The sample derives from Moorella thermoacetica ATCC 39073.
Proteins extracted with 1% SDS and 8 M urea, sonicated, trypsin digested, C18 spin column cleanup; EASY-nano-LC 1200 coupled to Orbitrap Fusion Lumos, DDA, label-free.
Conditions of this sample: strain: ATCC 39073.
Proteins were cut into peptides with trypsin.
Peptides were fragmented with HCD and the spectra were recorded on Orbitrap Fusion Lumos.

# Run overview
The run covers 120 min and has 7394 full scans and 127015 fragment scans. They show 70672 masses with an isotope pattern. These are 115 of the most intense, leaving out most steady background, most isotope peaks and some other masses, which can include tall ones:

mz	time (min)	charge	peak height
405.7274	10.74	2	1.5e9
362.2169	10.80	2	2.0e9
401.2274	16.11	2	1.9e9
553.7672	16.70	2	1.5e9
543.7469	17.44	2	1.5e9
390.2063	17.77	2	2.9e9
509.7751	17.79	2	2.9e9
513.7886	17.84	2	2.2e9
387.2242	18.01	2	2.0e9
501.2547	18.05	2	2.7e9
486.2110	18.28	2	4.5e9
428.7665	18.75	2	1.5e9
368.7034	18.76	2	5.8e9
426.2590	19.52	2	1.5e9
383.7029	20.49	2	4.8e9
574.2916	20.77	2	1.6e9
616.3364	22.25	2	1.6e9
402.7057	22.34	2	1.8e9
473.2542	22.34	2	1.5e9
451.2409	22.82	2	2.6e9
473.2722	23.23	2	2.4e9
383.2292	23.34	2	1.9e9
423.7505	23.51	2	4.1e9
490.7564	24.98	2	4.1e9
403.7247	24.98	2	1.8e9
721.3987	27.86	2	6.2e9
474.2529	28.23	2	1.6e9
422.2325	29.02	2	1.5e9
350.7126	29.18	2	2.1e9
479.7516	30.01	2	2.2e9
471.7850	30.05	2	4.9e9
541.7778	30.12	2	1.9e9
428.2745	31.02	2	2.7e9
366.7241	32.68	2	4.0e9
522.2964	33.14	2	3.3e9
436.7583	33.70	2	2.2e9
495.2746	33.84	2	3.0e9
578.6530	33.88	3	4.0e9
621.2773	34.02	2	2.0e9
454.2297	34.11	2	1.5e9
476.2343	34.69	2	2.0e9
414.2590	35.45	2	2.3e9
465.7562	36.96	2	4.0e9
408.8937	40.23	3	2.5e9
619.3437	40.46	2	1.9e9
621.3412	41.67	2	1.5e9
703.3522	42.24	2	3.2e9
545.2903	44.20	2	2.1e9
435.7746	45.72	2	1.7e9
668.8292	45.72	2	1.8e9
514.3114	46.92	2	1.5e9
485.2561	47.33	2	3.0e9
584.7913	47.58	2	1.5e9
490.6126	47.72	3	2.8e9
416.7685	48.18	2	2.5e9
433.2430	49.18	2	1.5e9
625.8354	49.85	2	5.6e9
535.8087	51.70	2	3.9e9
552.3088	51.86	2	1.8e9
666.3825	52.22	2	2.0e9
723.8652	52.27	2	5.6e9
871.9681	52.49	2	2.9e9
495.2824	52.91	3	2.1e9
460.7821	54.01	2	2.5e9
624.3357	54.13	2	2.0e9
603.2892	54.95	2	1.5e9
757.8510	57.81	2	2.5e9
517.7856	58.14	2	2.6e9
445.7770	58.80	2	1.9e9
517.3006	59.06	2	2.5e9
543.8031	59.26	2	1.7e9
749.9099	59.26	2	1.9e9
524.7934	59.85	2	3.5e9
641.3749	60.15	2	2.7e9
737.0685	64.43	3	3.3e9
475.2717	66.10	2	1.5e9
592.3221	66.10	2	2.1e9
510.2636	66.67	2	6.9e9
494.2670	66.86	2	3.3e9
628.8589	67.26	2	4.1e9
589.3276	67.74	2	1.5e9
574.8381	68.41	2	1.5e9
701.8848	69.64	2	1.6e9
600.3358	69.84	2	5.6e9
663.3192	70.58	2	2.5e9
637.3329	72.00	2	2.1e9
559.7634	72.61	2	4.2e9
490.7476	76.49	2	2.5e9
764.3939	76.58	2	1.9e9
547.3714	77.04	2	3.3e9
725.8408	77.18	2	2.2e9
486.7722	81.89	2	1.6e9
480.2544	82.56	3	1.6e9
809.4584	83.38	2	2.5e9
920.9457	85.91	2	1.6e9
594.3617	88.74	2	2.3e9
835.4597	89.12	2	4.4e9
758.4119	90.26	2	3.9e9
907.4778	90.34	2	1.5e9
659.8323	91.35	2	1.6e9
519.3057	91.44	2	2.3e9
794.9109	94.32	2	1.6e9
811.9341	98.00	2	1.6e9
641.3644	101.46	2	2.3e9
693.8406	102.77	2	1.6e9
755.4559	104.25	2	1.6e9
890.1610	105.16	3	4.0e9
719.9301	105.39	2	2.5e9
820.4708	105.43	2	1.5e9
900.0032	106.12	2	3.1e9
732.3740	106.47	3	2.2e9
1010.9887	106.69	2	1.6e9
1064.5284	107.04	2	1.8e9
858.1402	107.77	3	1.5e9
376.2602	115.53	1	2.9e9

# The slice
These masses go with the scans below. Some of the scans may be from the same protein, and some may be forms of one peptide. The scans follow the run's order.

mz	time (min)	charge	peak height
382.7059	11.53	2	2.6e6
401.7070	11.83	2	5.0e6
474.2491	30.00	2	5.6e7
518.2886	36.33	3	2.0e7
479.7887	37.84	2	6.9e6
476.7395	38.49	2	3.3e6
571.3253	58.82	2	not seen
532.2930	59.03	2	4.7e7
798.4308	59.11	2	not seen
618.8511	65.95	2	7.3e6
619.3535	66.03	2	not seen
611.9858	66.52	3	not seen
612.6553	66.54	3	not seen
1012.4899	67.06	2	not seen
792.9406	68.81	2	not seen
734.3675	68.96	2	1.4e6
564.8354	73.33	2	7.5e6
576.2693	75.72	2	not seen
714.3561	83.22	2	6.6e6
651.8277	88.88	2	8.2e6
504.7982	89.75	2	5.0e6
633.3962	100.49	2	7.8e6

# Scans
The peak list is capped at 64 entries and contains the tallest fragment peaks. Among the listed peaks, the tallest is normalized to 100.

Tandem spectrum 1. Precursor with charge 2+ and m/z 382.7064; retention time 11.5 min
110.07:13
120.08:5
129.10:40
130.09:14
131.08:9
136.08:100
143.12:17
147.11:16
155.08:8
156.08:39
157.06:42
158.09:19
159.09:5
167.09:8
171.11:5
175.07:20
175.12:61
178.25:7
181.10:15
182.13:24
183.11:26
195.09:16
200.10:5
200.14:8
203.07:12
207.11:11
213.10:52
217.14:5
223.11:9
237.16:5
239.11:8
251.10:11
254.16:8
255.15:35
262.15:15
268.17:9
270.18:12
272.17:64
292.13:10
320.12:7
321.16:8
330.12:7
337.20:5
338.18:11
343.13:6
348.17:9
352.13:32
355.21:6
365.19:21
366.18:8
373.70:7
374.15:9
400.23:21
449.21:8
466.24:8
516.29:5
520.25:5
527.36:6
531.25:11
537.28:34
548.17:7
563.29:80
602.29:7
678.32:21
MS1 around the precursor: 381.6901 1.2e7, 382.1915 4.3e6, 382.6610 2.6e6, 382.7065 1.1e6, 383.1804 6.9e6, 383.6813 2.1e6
Assignments:
175.12,y1 +R
466.24,y4 +GYA
537.28,y5 +A
158.09,y1-NH3
449.21,y4-NH3
520.25,y5-NH3
338.18,b4-H2O
200.14,a2
373.70,p-H2O^2+
292.13,int(AGY)
136.08,imm Y
Call: QVAGYAR
Probability: 95%
Protein: Metal dependent phosphohydrolase (Moth_1469, Q2RIG0)

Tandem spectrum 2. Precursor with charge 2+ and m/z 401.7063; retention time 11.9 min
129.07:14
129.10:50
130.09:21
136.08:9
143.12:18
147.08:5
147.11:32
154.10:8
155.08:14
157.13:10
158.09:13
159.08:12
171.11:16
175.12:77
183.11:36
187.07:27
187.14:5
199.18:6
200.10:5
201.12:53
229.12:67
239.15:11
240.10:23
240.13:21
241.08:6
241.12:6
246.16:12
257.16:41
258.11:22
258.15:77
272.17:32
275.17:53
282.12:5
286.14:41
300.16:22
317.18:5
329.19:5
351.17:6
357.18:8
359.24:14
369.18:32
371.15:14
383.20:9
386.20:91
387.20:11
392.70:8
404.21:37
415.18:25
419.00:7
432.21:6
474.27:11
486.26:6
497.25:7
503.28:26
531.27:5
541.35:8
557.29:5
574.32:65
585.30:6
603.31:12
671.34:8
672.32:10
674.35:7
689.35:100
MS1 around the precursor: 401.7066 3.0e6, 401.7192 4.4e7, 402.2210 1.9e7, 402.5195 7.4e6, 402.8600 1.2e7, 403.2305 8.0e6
Assignments:
175.12,y1 +R
474.27,y4 +ADL
603.31,y5 +E
674.35,y6 +A
200.10,b2 +QA
158.09,y1-NH3
386.20,y3-NH3
585.30,y5-H2O
392.70,p-H2O^2+
Call: QAEADLR
Probability: 65%
Next best: something else (35%)
Protein: HEPN domain protein (MOTE_04380, A0A1J5NYU8, Neomoorella thermoacetica), if the peptide is right
Probably co-isolated: IDAVEQK, 2+, precursor 401.72. Ions: y1 147.11, b2 229.12, y2 275.17, b3 300.16, y3 404.21, y4 503.28, y5 574.32, y6 689.35

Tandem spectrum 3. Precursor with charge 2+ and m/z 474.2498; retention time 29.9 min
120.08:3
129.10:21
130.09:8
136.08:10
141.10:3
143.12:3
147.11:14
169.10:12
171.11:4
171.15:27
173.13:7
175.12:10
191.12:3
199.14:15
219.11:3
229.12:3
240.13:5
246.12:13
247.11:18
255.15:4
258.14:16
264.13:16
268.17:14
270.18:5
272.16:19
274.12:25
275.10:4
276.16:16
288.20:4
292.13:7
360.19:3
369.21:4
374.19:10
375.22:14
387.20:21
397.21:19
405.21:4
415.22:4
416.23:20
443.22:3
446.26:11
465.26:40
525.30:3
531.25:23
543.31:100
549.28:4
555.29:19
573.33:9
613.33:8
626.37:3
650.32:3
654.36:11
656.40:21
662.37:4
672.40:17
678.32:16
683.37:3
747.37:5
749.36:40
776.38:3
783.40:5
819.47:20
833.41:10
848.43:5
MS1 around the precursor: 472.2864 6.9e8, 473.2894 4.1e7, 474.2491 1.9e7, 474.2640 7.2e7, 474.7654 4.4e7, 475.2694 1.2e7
Assignments:
175.12,y1 +R
443.22,y3 +MH
613.33,y5 +GL
776.38,y6 +Y
833.41,y7 +G
171.11,b2 +IG
143.12,a2
136.08,imm Y
Call: IGYGLMHR with an M+1 precursor
Probability: 35%
Next best: GEVIMVSGR (25%); something else (40%)
Probably co-isolated: QYIPAVEK, 2+, precursor 474.27. Ions: y1 147.11, y2 276.16, b2 292.13, y3 375.22, b3 405.21, y4 446.26, y5 543.31, y6 656.40

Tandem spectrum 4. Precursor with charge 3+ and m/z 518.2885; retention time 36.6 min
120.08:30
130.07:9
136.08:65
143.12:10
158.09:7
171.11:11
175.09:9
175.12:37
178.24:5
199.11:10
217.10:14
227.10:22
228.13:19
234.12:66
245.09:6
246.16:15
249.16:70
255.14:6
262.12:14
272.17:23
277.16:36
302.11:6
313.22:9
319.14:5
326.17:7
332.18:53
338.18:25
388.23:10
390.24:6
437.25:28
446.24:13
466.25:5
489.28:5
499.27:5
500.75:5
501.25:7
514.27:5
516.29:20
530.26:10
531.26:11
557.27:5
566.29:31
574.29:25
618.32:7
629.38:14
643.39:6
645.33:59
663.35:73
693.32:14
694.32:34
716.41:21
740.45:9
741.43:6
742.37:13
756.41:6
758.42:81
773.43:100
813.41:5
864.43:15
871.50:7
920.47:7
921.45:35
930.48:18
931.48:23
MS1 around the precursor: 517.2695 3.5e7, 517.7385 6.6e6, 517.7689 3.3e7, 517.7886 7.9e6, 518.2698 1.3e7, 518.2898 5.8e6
Assignments:
175.12,y1 +R
643.39,y6
740.45,y7 +P
514.27,b4
742.37,b6 +VE
813.41,b7 +A
158.09,y1-NH3
Call: REEVVEAPGQLAVR
Probability: 90%
Protein: Transcription-repair-coupling factor (mfd, Q2RMB9)
Probably co-isolated: YLLAQAEAR, 2+, precursor 517.79. Ions: y2 246.16, b2 277.16, b3 390.24, y4 446.24, y5 574.29, y6 645.33, y7 758.42, y8 871.50

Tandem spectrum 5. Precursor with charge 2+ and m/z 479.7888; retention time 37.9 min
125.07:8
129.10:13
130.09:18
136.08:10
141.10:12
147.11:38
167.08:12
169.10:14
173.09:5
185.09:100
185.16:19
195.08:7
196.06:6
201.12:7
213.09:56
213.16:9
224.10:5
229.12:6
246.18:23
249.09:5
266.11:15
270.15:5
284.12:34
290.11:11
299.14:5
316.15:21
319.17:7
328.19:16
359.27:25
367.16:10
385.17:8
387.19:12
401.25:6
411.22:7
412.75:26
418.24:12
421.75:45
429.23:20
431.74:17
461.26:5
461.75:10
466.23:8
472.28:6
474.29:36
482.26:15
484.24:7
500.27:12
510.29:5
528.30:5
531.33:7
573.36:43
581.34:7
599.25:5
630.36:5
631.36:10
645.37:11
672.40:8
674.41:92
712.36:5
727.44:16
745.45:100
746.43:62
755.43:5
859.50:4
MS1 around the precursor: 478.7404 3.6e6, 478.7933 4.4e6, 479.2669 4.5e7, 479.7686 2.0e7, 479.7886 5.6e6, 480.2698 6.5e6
Assignments:
319.17,y3 +SGR
418.24,y4 +V
531.33,y5 +L
645.37,y6 +N
859.50,y8 +LT
213.16,b2 +VL
727.44,b7
411.22,b4-NH3
185.16,a2
Call: VLTNLVSGR
Probability: 90%
Protein: Transcription-repair-coupling factor (mfd, Q2RMB9)
Probably co-isolated: DPATVDLVK, 2+, precursor 479.27. Ions: y1 147.11, b2 213.09, y2 246.18, b3 284.12, y3 359.27, b4 385.17, y4 474.29, b5 484.24, y5 573.36, y6 674.41, b7 712.36, y7 745.45

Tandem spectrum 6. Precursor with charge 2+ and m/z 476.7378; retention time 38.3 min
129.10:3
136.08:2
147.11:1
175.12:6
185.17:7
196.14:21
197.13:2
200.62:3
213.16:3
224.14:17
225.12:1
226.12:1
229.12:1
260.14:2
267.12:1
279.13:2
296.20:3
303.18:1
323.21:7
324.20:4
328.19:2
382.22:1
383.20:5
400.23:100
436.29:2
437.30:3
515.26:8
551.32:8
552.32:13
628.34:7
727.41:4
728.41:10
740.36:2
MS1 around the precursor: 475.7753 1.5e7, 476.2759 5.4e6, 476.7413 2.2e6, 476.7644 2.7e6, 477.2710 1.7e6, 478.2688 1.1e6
Assignments: no ion series assigned
Call: no reliable match

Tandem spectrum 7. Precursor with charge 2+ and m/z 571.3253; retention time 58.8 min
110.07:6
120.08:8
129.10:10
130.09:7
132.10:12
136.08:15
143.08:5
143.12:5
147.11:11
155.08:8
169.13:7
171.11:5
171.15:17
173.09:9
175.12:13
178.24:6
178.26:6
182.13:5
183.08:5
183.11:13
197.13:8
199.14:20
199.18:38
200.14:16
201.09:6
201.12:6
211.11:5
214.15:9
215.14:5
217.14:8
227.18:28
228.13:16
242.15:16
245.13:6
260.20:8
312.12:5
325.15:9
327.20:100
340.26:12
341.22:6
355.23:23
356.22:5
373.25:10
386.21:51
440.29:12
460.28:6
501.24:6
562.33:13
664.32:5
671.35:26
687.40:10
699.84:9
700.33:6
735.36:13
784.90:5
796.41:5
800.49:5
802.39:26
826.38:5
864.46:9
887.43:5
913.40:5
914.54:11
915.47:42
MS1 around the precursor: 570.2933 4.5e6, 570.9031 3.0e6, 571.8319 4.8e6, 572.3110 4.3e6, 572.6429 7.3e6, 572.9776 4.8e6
Assignments:
175.12,y1 +R
386.21,y3 +PN
501.24,y4 +D
671.35,y6 +VA
802.39,y7 +M
915.47,y8 +L
227.18,b2 +II
340.26,b3 +L
199.18,a2
Call: IILMVADPNR
Probability: 99%
Protein: Transcription-repair-coupling factor (mfd, Q2RMB9)

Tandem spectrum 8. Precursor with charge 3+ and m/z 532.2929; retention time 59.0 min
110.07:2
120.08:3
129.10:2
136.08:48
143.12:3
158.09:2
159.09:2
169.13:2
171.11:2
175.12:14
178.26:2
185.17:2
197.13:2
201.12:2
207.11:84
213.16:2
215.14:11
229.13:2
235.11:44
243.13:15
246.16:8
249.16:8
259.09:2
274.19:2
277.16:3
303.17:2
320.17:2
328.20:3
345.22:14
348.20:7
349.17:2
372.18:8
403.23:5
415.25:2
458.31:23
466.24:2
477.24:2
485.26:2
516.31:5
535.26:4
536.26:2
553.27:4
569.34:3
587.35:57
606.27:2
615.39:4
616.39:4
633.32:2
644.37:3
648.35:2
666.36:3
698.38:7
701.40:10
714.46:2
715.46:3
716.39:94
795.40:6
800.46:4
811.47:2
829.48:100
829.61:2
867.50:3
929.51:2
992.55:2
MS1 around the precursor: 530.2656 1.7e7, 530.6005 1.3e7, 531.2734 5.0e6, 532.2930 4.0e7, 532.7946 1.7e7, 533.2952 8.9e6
Assignments:
175.12,y1 +R
403.23,y3 +ID
516.31,y4 +I
644.37,y5 +Q
701.40,y6 +G
800.46,y7 +V
929.51,y8 +E
466.24,b4
553.27,b5 +S
666.36,b6 +L
795.40,b7 +E
158.09,y1-NH3
320.17,b3-H2O
535.26,b5-H2O
648.35,b6-H2O
110.07,imm H
Call: HSLQSLEVGQIIDR
Probability: 90%
Protein: Transcription-repair-coupling factor (mfd, Q2RMB9)
Probably co-isolated: AYLEEIVAR, 2+, precursor 532.30. Ions: b2 235.11, y2 246.16, y3 345.22, y4 458.31, b4 477.24, y5 587.35, y6 716.39, y7 829.48, y8 992.55

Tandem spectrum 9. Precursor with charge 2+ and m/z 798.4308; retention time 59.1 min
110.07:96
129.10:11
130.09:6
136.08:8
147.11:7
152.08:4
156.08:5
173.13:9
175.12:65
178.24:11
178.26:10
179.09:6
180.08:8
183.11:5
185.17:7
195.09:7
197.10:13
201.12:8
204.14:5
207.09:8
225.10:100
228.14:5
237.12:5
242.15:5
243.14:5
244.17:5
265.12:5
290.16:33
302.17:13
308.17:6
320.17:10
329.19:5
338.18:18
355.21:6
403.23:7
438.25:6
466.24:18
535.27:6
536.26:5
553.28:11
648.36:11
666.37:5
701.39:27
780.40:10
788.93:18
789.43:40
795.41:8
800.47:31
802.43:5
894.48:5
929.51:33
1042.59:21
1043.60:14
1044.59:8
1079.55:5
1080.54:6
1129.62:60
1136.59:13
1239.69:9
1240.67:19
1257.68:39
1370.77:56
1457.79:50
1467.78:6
Assignments:
175.12,y1 +R
403.23,y3 +ID
701.39,y6 +GQI
800.47,y7 +V
929.51,y8 +E
1042.59,y9 +L
1129.62,y10 +S
1257.68,y11 +Q
1370.77,y12 +L
1457.79,y13 +S
225.10,b2 +HS
338.18,b3 +L
466.24,b4 +Q
553.28,b5 +S
666.37,b6 +L
795.41,b7 +E
894.48,b8 +V
1079.55,b10 +GQ
1239.69,y11-H2O
1240.67,y11-NH3
207.09,b2-H2O
320.17,b3-H2O
535.27,b5-H2O
648.36,b6-H2O
197.10,a2
438.25,a4
788.93,p-H2O^2+
789.43,p-NH3^2+
173.13,int(SL-CO)
183.11,int(SL-H2O)
201.12,int(SL)
242.15,int(LQ)
243.14,int(LE)
110.07,imm H
Call: HSLQSLEVGQIIDR with an M+1 precursor
Probability: 99%
Protein: Transcription-repair-coupling factor (mfd, Q2RMB9)

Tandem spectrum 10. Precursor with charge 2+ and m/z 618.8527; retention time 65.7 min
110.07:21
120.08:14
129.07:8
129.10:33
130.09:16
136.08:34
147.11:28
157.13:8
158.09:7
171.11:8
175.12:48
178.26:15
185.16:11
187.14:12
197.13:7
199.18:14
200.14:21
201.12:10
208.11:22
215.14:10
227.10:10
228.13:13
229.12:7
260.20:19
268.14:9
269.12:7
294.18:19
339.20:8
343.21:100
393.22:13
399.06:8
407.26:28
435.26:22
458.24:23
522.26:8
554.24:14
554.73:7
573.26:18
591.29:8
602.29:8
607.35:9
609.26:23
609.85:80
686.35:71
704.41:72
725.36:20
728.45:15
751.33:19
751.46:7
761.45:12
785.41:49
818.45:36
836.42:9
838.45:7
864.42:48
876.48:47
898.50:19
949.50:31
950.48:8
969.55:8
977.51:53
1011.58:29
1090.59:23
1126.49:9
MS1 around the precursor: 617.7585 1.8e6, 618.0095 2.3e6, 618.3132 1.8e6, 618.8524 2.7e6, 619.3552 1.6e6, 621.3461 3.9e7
Assignments:
175.12,y1 +R
343.21,y3 +PA
458.24,y4 +D
573.26,y5 +D
686.35,y6 +L
785.41,y7 +V
898.50,y8 +L
1011.58,y9 +L
339.20,b3 +QPL
158.09,y1-NH3
208.11,b2-H2O
435.26,b4-NH3
761.45,b7-H2O
876.48,b8-H2O
609.85,p-H2O^2+
Call: QPLLVLDDPAR
Probability: 99%
Protein: Transcription-repair-coupling factor (mfd, Q2RMB9)

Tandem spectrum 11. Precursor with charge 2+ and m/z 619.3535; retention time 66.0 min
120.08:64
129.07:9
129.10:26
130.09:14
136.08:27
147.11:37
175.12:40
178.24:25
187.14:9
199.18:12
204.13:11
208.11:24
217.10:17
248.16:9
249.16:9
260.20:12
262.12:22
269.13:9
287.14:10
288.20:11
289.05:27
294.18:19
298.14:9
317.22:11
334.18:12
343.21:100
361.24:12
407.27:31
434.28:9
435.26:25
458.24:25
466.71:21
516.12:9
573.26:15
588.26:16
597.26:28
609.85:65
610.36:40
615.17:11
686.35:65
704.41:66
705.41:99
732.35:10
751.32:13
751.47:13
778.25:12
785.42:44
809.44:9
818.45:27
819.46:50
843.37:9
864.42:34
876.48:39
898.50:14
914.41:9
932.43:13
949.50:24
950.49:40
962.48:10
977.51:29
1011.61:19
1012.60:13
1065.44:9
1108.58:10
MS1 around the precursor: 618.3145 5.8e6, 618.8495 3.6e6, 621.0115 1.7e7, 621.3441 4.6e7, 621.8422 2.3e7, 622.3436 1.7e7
Assignments:
175.12,y1 +R
343.21,y3 +PA
458.24,y4 +D
573.26,y5 +D
287.14,y5^2+
686.35,y6 +L
785.42,y7 +V
898.50,y8 +L
208.11,b2-H2O
434.28,b4-H2O
435.26,b4-NH3
876.48,b8-H2O
609.85,p-H2O^2+
Call: QPLLVLDDPAR with an M+1 precursor
Probability: 99%
Protein: Transcription-repair-coupling factor (mfd, Q2RMB9)

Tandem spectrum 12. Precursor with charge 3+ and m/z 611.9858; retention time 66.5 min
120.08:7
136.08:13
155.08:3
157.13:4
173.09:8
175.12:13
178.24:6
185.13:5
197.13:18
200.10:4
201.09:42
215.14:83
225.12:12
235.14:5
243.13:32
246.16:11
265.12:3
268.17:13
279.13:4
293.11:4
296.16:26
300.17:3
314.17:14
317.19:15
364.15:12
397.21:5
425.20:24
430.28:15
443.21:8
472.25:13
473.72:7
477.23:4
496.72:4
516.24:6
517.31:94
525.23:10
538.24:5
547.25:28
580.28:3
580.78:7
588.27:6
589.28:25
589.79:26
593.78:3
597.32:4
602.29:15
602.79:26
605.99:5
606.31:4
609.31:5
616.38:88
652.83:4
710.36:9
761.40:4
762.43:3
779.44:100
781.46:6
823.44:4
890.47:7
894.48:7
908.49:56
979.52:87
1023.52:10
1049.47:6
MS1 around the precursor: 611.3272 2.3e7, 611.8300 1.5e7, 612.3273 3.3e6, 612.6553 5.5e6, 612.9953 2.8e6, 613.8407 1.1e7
Assignments:
175.12,y1 +R
246.16,y2 +A
472.25,y4 +PE
609.31,y5 +H
710.36,y6 +T
823.44,y7 +L
894.48,y8 +A
1023.52,y9 +E
597.32,y11^2+ +GI
200.10,b2 +QA
652.83,y12-NH3^2+
296.16,b3-NH3
605.99,p-H2O^3+
606.31,p-NH3^3+
Call: QALAEQGIEALTHPEAR
Probability: 90%
Protein: Transcription-repair-coupling factor (mfd, Q2RMB9)
Probably co-isolated: ELAEYVSLAAR, 2+, precursor 611.33. Ions: b2 243.13, b3 314.17, y3 317.19, y4 430.28, b4 443.21, y5 517.31, y6 616.38, y7 779.44, y8 908.49, y9 979.52

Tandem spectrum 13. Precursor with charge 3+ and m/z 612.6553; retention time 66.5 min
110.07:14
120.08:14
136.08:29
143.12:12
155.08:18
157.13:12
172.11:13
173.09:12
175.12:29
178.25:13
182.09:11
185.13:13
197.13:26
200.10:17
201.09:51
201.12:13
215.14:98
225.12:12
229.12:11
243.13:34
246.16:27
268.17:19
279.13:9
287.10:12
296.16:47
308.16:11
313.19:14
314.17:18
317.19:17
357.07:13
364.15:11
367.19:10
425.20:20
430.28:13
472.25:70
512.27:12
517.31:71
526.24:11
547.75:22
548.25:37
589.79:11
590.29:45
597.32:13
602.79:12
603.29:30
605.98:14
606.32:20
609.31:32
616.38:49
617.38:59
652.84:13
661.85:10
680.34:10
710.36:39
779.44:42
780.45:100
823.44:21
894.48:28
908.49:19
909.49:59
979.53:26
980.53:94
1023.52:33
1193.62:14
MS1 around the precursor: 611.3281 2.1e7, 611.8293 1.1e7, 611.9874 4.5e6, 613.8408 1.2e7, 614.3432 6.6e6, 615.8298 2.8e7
Assignments:
175.12,y1 +R
246.16,y2 +A
472.25,y4 +PE
609.31,y5 +H
710.36,y6 +T
823.44,y7 +L
894.48,y8 +A
1023.52,y9 +E
512.27,y9^2+
1193.62,y11 +GI
597.32,y11^2+
200.10,b2 +QA
313.19,b3 +L
652.84,y12-NH3^2+
182.09,b2-H2O
296.16,b3-NH3
367.19,b4-NH3
680.34,b7-H2O
172.11,a2
605.98,p-H2O^3+
314.17,int(LAE)
110.07,imm H
606.32,p-H2O^3+ iso1
Call: QALAEQGIEALTHPEAR with an M+2 precursor
Probability: 99%
Protein: Transcription-repair-coupling factor (mfd, Q2RMB9)

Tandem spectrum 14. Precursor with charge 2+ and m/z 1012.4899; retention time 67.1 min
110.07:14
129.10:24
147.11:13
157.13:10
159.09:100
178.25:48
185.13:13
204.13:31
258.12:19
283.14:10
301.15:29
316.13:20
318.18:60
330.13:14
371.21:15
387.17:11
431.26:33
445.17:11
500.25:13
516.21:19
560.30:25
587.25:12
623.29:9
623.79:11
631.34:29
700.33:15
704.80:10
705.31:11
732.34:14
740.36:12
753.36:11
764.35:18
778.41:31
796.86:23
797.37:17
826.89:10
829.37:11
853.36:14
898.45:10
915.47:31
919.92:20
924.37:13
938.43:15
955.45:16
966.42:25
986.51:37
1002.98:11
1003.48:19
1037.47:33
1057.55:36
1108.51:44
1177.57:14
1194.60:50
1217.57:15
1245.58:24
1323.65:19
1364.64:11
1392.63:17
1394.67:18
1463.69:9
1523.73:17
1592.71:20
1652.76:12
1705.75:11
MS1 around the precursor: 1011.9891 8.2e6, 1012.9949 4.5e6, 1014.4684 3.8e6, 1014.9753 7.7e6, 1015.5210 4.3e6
Assignments: no ion series assigned
Call: unassigned

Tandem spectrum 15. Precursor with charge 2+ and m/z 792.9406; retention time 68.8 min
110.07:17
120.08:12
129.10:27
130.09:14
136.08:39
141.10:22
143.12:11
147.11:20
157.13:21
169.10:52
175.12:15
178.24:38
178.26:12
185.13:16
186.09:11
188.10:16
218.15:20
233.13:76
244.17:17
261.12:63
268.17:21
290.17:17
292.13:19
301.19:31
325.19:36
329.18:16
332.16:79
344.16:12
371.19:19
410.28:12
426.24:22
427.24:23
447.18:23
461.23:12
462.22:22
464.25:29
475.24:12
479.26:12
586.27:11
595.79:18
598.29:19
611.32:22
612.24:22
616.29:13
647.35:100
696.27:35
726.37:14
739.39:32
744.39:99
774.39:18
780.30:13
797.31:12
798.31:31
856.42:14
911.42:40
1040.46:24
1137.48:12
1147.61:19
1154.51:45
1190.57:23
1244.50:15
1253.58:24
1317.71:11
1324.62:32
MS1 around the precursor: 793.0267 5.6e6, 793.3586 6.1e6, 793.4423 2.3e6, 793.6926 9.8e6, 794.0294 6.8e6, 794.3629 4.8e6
Assignments:
147.11,y1 +K
479.26,y4 +FQG
647.35,y6 +PA
1147.61,y11
1317.71,y13 +GI
169.10,b2 +PA
268.17,b3 +V
325.19,b4 +G
129.10,y1-H2O
130.09,y1-NH3
141.10,a2
120.08,imm F
Call: PAVGISAQTIPAFQGK
Probability: 75%
Next best: something else (25%)
Protein: Transcription-repair-coupling factor (mfd, Q2RMB9), if the peptide is right

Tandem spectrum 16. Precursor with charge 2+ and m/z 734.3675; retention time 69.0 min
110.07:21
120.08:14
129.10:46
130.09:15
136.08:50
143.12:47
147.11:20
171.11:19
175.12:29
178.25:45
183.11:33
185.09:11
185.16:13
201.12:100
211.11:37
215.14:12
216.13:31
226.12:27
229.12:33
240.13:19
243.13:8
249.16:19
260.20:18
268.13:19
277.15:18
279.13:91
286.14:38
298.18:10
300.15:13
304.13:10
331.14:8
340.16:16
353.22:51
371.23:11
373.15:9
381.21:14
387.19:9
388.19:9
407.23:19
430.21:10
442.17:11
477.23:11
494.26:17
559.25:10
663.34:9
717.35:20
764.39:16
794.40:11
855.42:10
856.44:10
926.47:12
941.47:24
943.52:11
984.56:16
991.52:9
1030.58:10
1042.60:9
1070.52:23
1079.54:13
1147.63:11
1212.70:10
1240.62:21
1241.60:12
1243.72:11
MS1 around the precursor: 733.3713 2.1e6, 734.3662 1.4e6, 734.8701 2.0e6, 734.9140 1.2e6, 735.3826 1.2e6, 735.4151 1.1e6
Assignments: no ion series assigned
Call: none found

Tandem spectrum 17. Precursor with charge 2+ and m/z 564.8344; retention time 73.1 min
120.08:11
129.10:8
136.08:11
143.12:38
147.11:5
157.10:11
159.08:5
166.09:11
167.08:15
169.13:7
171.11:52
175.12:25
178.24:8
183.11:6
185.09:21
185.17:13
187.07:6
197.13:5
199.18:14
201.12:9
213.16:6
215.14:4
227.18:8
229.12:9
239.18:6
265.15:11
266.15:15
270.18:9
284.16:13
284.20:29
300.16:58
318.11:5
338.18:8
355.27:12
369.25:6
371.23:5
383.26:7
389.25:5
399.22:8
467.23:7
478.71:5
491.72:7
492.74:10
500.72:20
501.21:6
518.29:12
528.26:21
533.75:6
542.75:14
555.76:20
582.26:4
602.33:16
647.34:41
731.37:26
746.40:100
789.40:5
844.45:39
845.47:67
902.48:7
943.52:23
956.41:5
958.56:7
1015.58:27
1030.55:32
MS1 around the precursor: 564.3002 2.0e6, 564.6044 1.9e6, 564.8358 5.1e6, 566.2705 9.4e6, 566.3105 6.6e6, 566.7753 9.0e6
Assignments:
175.12,y1 +R
389.25,y3 +LT
518.29,y4 +E
647.34,y5 +E
746.40,y6 +V
845.47,y7 +V
958.56,y8 +L
1015.58,y9 +G
171.11,b2 +LG
284.20,b3 +L
383.26,b4 +V
143.12,a2
355.27,a4
270.18,int(GLV)
369.25,int(GLVV)
Call: LGLVVEELTR
Probability: 99%
Protein: Transcription-repair-coupling factor (mfd, Q2RMB9)

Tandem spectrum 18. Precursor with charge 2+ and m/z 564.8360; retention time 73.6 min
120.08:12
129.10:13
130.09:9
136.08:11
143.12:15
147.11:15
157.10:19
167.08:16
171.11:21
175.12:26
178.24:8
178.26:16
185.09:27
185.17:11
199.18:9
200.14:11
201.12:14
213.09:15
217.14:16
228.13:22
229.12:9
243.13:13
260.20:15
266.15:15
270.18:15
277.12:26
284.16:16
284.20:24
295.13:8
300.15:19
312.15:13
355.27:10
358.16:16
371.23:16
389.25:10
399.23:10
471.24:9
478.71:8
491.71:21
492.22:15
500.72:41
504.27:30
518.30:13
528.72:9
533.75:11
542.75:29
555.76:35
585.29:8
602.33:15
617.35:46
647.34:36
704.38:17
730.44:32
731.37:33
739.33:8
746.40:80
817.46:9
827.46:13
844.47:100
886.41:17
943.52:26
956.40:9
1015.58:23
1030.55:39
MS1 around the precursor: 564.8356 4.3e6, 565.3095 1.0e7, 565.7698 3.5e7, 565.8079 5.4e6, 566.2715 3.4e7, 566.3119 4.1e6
The same precursor as scan 17. Shared peaks include that scan's b2, b3, y1, y4, y5, y6 and y9.
Assignments:
175.12,y1 +R
518.30,y4 +ELT
647.34,y5 +E
746.40,y6 +V
1015.58,y9 +GLV
171.11,b2 +LG
284.20,b3 +L
827.46,y7-H2O
143.12,a2
270.18,int(GLV)
358.16,int(VEE)
471.24,int(VEEL)
Call: LGLVVEELTR
Probability: 99%
Protein: Transcription-repair-coupling factor (mfd, Q2RMB9)

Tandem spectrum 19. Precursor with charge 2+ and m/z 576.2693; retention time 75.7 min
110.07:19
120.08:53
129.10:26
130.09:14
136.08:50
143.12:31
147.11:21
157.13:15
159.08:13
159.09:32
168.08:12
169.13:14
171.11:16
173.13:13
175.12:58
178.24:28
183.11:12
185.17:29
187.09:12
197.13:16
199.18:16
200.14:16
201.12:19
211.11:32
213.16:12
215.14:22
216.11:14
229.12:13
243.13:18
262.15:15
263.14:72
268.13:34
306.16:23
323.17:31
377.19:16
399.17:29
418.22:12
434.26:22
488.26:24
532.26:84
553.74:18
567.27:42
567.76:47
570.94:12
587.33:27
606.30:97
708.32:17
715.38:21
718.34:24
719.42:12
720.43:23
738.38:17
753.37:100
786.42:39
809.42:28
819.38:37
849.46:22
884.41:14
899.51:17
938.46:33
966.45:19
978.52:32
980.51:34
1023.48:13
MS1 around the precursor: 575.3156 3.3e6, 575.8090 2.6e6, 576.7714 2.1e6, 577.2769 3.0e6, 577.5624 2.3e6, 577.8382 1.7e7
Assignments:
175.12,y1 +R
306.16,y2 +M
532.26,y4 +PE
718.34,y5 +W
819.38,y6 +T
966.45,y7 +F
1023.48,y8 +G
168.08,b2-H2O
567.27,p-H2O^2+
567.76,p-NH3^2+
120.08,imm F
159.09,imm W
Call: QGFTWPEMR
Probability: 99%
Protein: Transcription-repair-coupling factor (mfd, Q2RMB9)

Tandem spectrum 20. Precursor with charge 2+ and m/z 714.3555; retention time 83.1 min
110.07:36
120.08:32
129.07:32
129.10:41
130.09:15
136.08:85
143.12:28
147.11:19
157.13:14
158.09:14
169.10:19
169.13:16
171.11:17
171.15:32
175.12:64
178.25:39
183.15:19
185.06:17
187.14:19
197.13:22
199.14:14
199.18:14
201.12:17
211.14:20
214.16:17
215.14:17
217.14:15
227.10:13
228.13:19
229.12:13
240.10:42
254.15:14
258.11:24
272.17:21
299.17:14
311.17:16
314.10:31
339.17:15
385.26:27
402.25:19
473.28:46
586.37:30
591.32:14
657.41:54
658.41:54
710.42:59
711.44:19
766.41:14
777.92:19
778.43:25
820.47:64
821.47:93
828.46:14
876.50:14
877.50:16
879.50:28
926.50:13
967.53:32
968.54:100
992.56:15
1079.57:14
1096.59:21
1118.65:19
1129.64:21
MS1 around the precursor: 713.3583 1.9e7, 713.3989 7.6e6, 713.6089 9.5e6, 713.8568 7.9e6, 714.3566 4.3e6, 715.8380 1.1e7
Assignments:
175.12,y1 +R
402.25,y4 +GGL
473.28,y5 +A
586.37,y6 +I
657.41,y7 +A
820.47,y8 +Y
967.53,y9 +F
158.09,y1-NH3
185.06,b2-H2O
314.10,b3-H2O
228.13,int(GGL)
299.17,int(IAGG)
120.08,imm F
136.08,imm Y
658.41,y7 iso1
821.47,y8 iso1
968.54,y9 iso1
Call: DSEQFYAIAGGLR with an M+1 precursor
Probability: 98%
Protein: Transcription-repair-coupling factor (mfd, Q2RMB9)

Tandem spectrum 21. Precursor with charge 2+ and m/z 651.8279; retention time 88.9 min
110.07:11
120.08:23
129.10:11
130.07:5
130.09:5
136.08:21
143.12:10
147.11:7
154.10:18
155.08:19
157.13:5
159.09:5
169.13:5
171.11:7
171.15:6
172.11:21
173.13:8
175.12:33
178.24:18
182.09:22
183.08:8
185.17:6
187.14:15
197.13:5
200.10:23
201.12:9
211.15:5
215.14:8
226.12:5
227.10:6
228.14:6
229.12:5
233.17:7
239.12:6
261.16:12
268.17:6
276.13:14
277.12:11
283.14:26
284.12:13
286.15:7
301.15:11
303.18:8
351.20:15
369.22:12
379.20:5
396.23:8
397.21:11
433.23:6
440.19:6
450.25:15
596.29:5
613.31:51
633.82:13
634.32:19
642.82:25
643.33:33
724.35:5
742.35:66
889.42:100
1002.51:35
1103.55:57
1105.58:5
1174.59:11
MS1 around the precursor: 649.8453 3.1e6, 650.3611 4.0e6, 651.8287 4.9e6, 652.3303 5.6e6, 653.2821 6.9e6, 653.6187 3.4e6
Assignments:
175.12,y1 +R
303.18,y2 +Q
450.25,y3 +F
613.31,y4 +Y
742.35,y5 +E
889.42,y6 +F
1002.51,y7 +L
1103.55,y8 +T
1174.59,y9 +A
200.10,b2 +QA
301.15,b3 +T
286.15,y2-NH3
596.29,y4-NH3
182.09,b2-H2O
183.08,b2-NH3
283.14,b3-H2O
284.12,b3-NH3
397.21,b4-NH3
172.11,a2
642.82,p-H2O^2+
187.14,int(TL-CO)
197.13,int(TL-H2O)
215.14,int(TL)
233.17,int(LF-CO)
261.16,int(LF)
276.13,int(FQ)
277.12,int(FE)
120.08,imm F
136.08,imm Y
643.33,p-H2O^2+ iso1
Call: QATLFEYFQR
Probability: 99%
Protein: Transcription-repair-coupling factor (mfd, Q2RMB9)

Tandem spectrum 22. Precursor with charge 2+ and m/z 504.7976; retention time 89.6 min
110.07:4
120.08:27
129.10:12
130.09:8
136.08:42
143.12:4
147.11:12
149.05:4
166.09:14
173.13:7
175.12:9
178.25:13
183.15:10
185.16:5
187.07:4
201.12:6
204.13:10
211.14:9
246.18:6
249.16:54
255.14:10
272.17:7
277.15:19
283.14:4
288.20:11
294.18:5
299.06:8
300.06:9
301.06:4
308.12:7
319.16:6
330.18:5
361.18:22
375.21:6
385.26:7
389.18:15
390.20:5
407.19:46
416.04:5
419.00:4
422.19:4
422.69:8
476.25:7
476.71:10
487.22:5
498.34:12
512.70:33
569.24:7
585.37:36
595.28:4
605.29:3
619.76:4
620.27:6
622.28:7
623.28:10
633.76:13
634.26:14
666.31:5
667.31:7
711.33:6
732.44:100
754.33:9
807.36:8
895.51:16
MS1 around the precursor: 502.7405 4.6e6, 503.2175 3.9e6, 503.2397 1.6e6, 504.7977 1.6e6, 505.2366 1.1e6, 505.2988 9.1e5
Assignments:
175.12,y1 +R
272.17,y2 +P
385.26,y3 +L
498.34,y4 +L
585.37,y5 +S
732.44,y6 +F
895.51,y7 +Y
277.15,b2 +LY
255.14,y2-NH3
249.16,a2
173.13,int(SL-CO)
183.15,int(LP-CO)
201.12,int(SL)
211.14,int(LP)
120.08,imm F
136.08,imm Y
Call: LYFSLLPR
Probability: 99%
Protein: Transcription-repair-coupling factor (mfd, Q2RMB9)

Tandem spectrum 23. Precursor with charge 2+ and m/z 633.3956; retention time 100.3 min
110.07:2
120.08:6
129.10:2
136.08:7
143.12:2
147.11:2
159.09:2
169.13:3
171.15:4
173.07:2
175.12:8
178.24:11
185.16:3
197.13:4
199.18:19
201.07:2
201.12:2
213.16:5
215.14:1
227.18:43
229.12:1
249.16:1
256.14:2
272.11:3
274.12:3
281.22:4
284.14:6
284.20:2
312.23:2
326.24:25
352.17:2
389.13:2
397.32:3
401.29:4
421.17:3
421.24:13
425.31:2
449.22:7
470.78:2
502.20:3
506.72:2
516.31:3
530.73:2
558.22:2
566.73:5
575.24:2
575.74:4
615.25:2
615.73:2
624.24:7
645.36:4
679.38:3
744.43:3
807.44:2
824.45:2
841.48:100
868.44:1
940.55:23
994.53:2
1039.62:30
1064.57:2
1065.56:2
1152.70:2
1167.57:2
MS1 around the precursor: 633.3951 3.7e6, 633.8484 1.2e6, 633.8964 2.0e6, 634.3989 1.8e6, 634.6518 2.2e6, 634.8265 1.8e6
Assignments:
175.12,y1 +R
401.29,y3 +LL
516.31,y4 +D
645.36,y5 +E
744.43,y6 +V
841.48,y7 +P
421.24,y7^2+
940.55,y8 +V
470.78,y8^2+
1039.62,y9 +V
1152.70,y10 +L
227.18,b2 +IL
326.24,b3 +V
425.31,b4 +V
824.45,y7-NH3
199.18,a2
397.32,a4
169.13,int(VP-CO)
185.16,int(LV-CO)
197.13,int(VP)
201.12,int(VE-CO)
213.16,int(LV)
229.12,int(VE)
312.23,int(LVV)
Call: ILVVPVEDLLR
Probability: 99%
Protein: Transcription-repair-coupling factor (mfd, Q2RMB9)

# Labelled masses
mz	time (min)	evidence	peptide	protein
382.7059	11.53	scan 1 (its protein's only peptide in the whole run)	QVAGYAR	Metal dependent phosphohydrolase (Q2RIG0) (rests on one peptide)
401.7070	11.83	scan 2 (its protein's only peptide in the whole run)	QAEADLR (uncertain)	HEPN domain protein (A0A1J5NYU8), if the peptide is right (rests on one peptide)
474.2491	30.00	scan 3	IGYGLMHR with an M+1 precursor (only a guess)	-
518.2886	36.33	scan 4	REEVVEAPGQLAVR	mfd
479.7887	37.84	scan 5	VLTNLVSGR	mfd
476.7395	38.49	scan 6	no label	-
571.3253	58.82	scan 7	IILMVADPNR	mfd
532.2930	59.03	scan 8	HSLQSLEVGQIIDR	mfd
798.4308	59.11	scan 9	HSLQSLEVGQIIDR with an M+1 precursor	mfd
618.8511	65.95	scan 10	QPLLVLDDPAR	mfd
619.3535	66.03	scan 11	QPLLVLDDPAR with an M+1 precursor	mfd
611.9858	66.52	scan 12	QALAEQGIEALTHPEAR	mfd
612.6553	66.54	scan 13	QALAEQGIEALTHPEAR with an M+2 precursor	mfd
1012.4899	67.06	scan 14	no label	-
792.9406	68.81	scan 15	PAVGISAQTIPAFQGK (uncertain)	mfd, if the peptide is right
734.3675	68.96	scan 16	no label	-
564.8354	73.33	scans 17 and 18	LGLVVEELTR	mfd
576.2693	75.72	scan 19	QGFTWPEMR	mfd
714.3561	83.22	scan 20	DSEQFYAIAGGLR with an M+1 precursor	mfd
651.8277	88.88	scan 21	QATLFEYFQR	mfd
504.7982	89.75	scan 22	LYFSLLPR	mfd
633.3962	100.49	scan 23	ILVVPVEDLLR	mfd

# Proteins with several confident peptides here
- Scans 4, 5, 7, 8, 9, 10, 11, 12, 13, 17, 18, 19, 20, 21, 22 and 23: 12 peptides of Transcription-repair-coupling factor (mfd, Q2RMB9). These scans cover residues 12-24, 107-115, 118-128, 138-151, 165-178, 296-316, 365-372, 397-406, 414-423, 429-445 and 462-470 of its 1183 residues. Scan 15 may belong here too.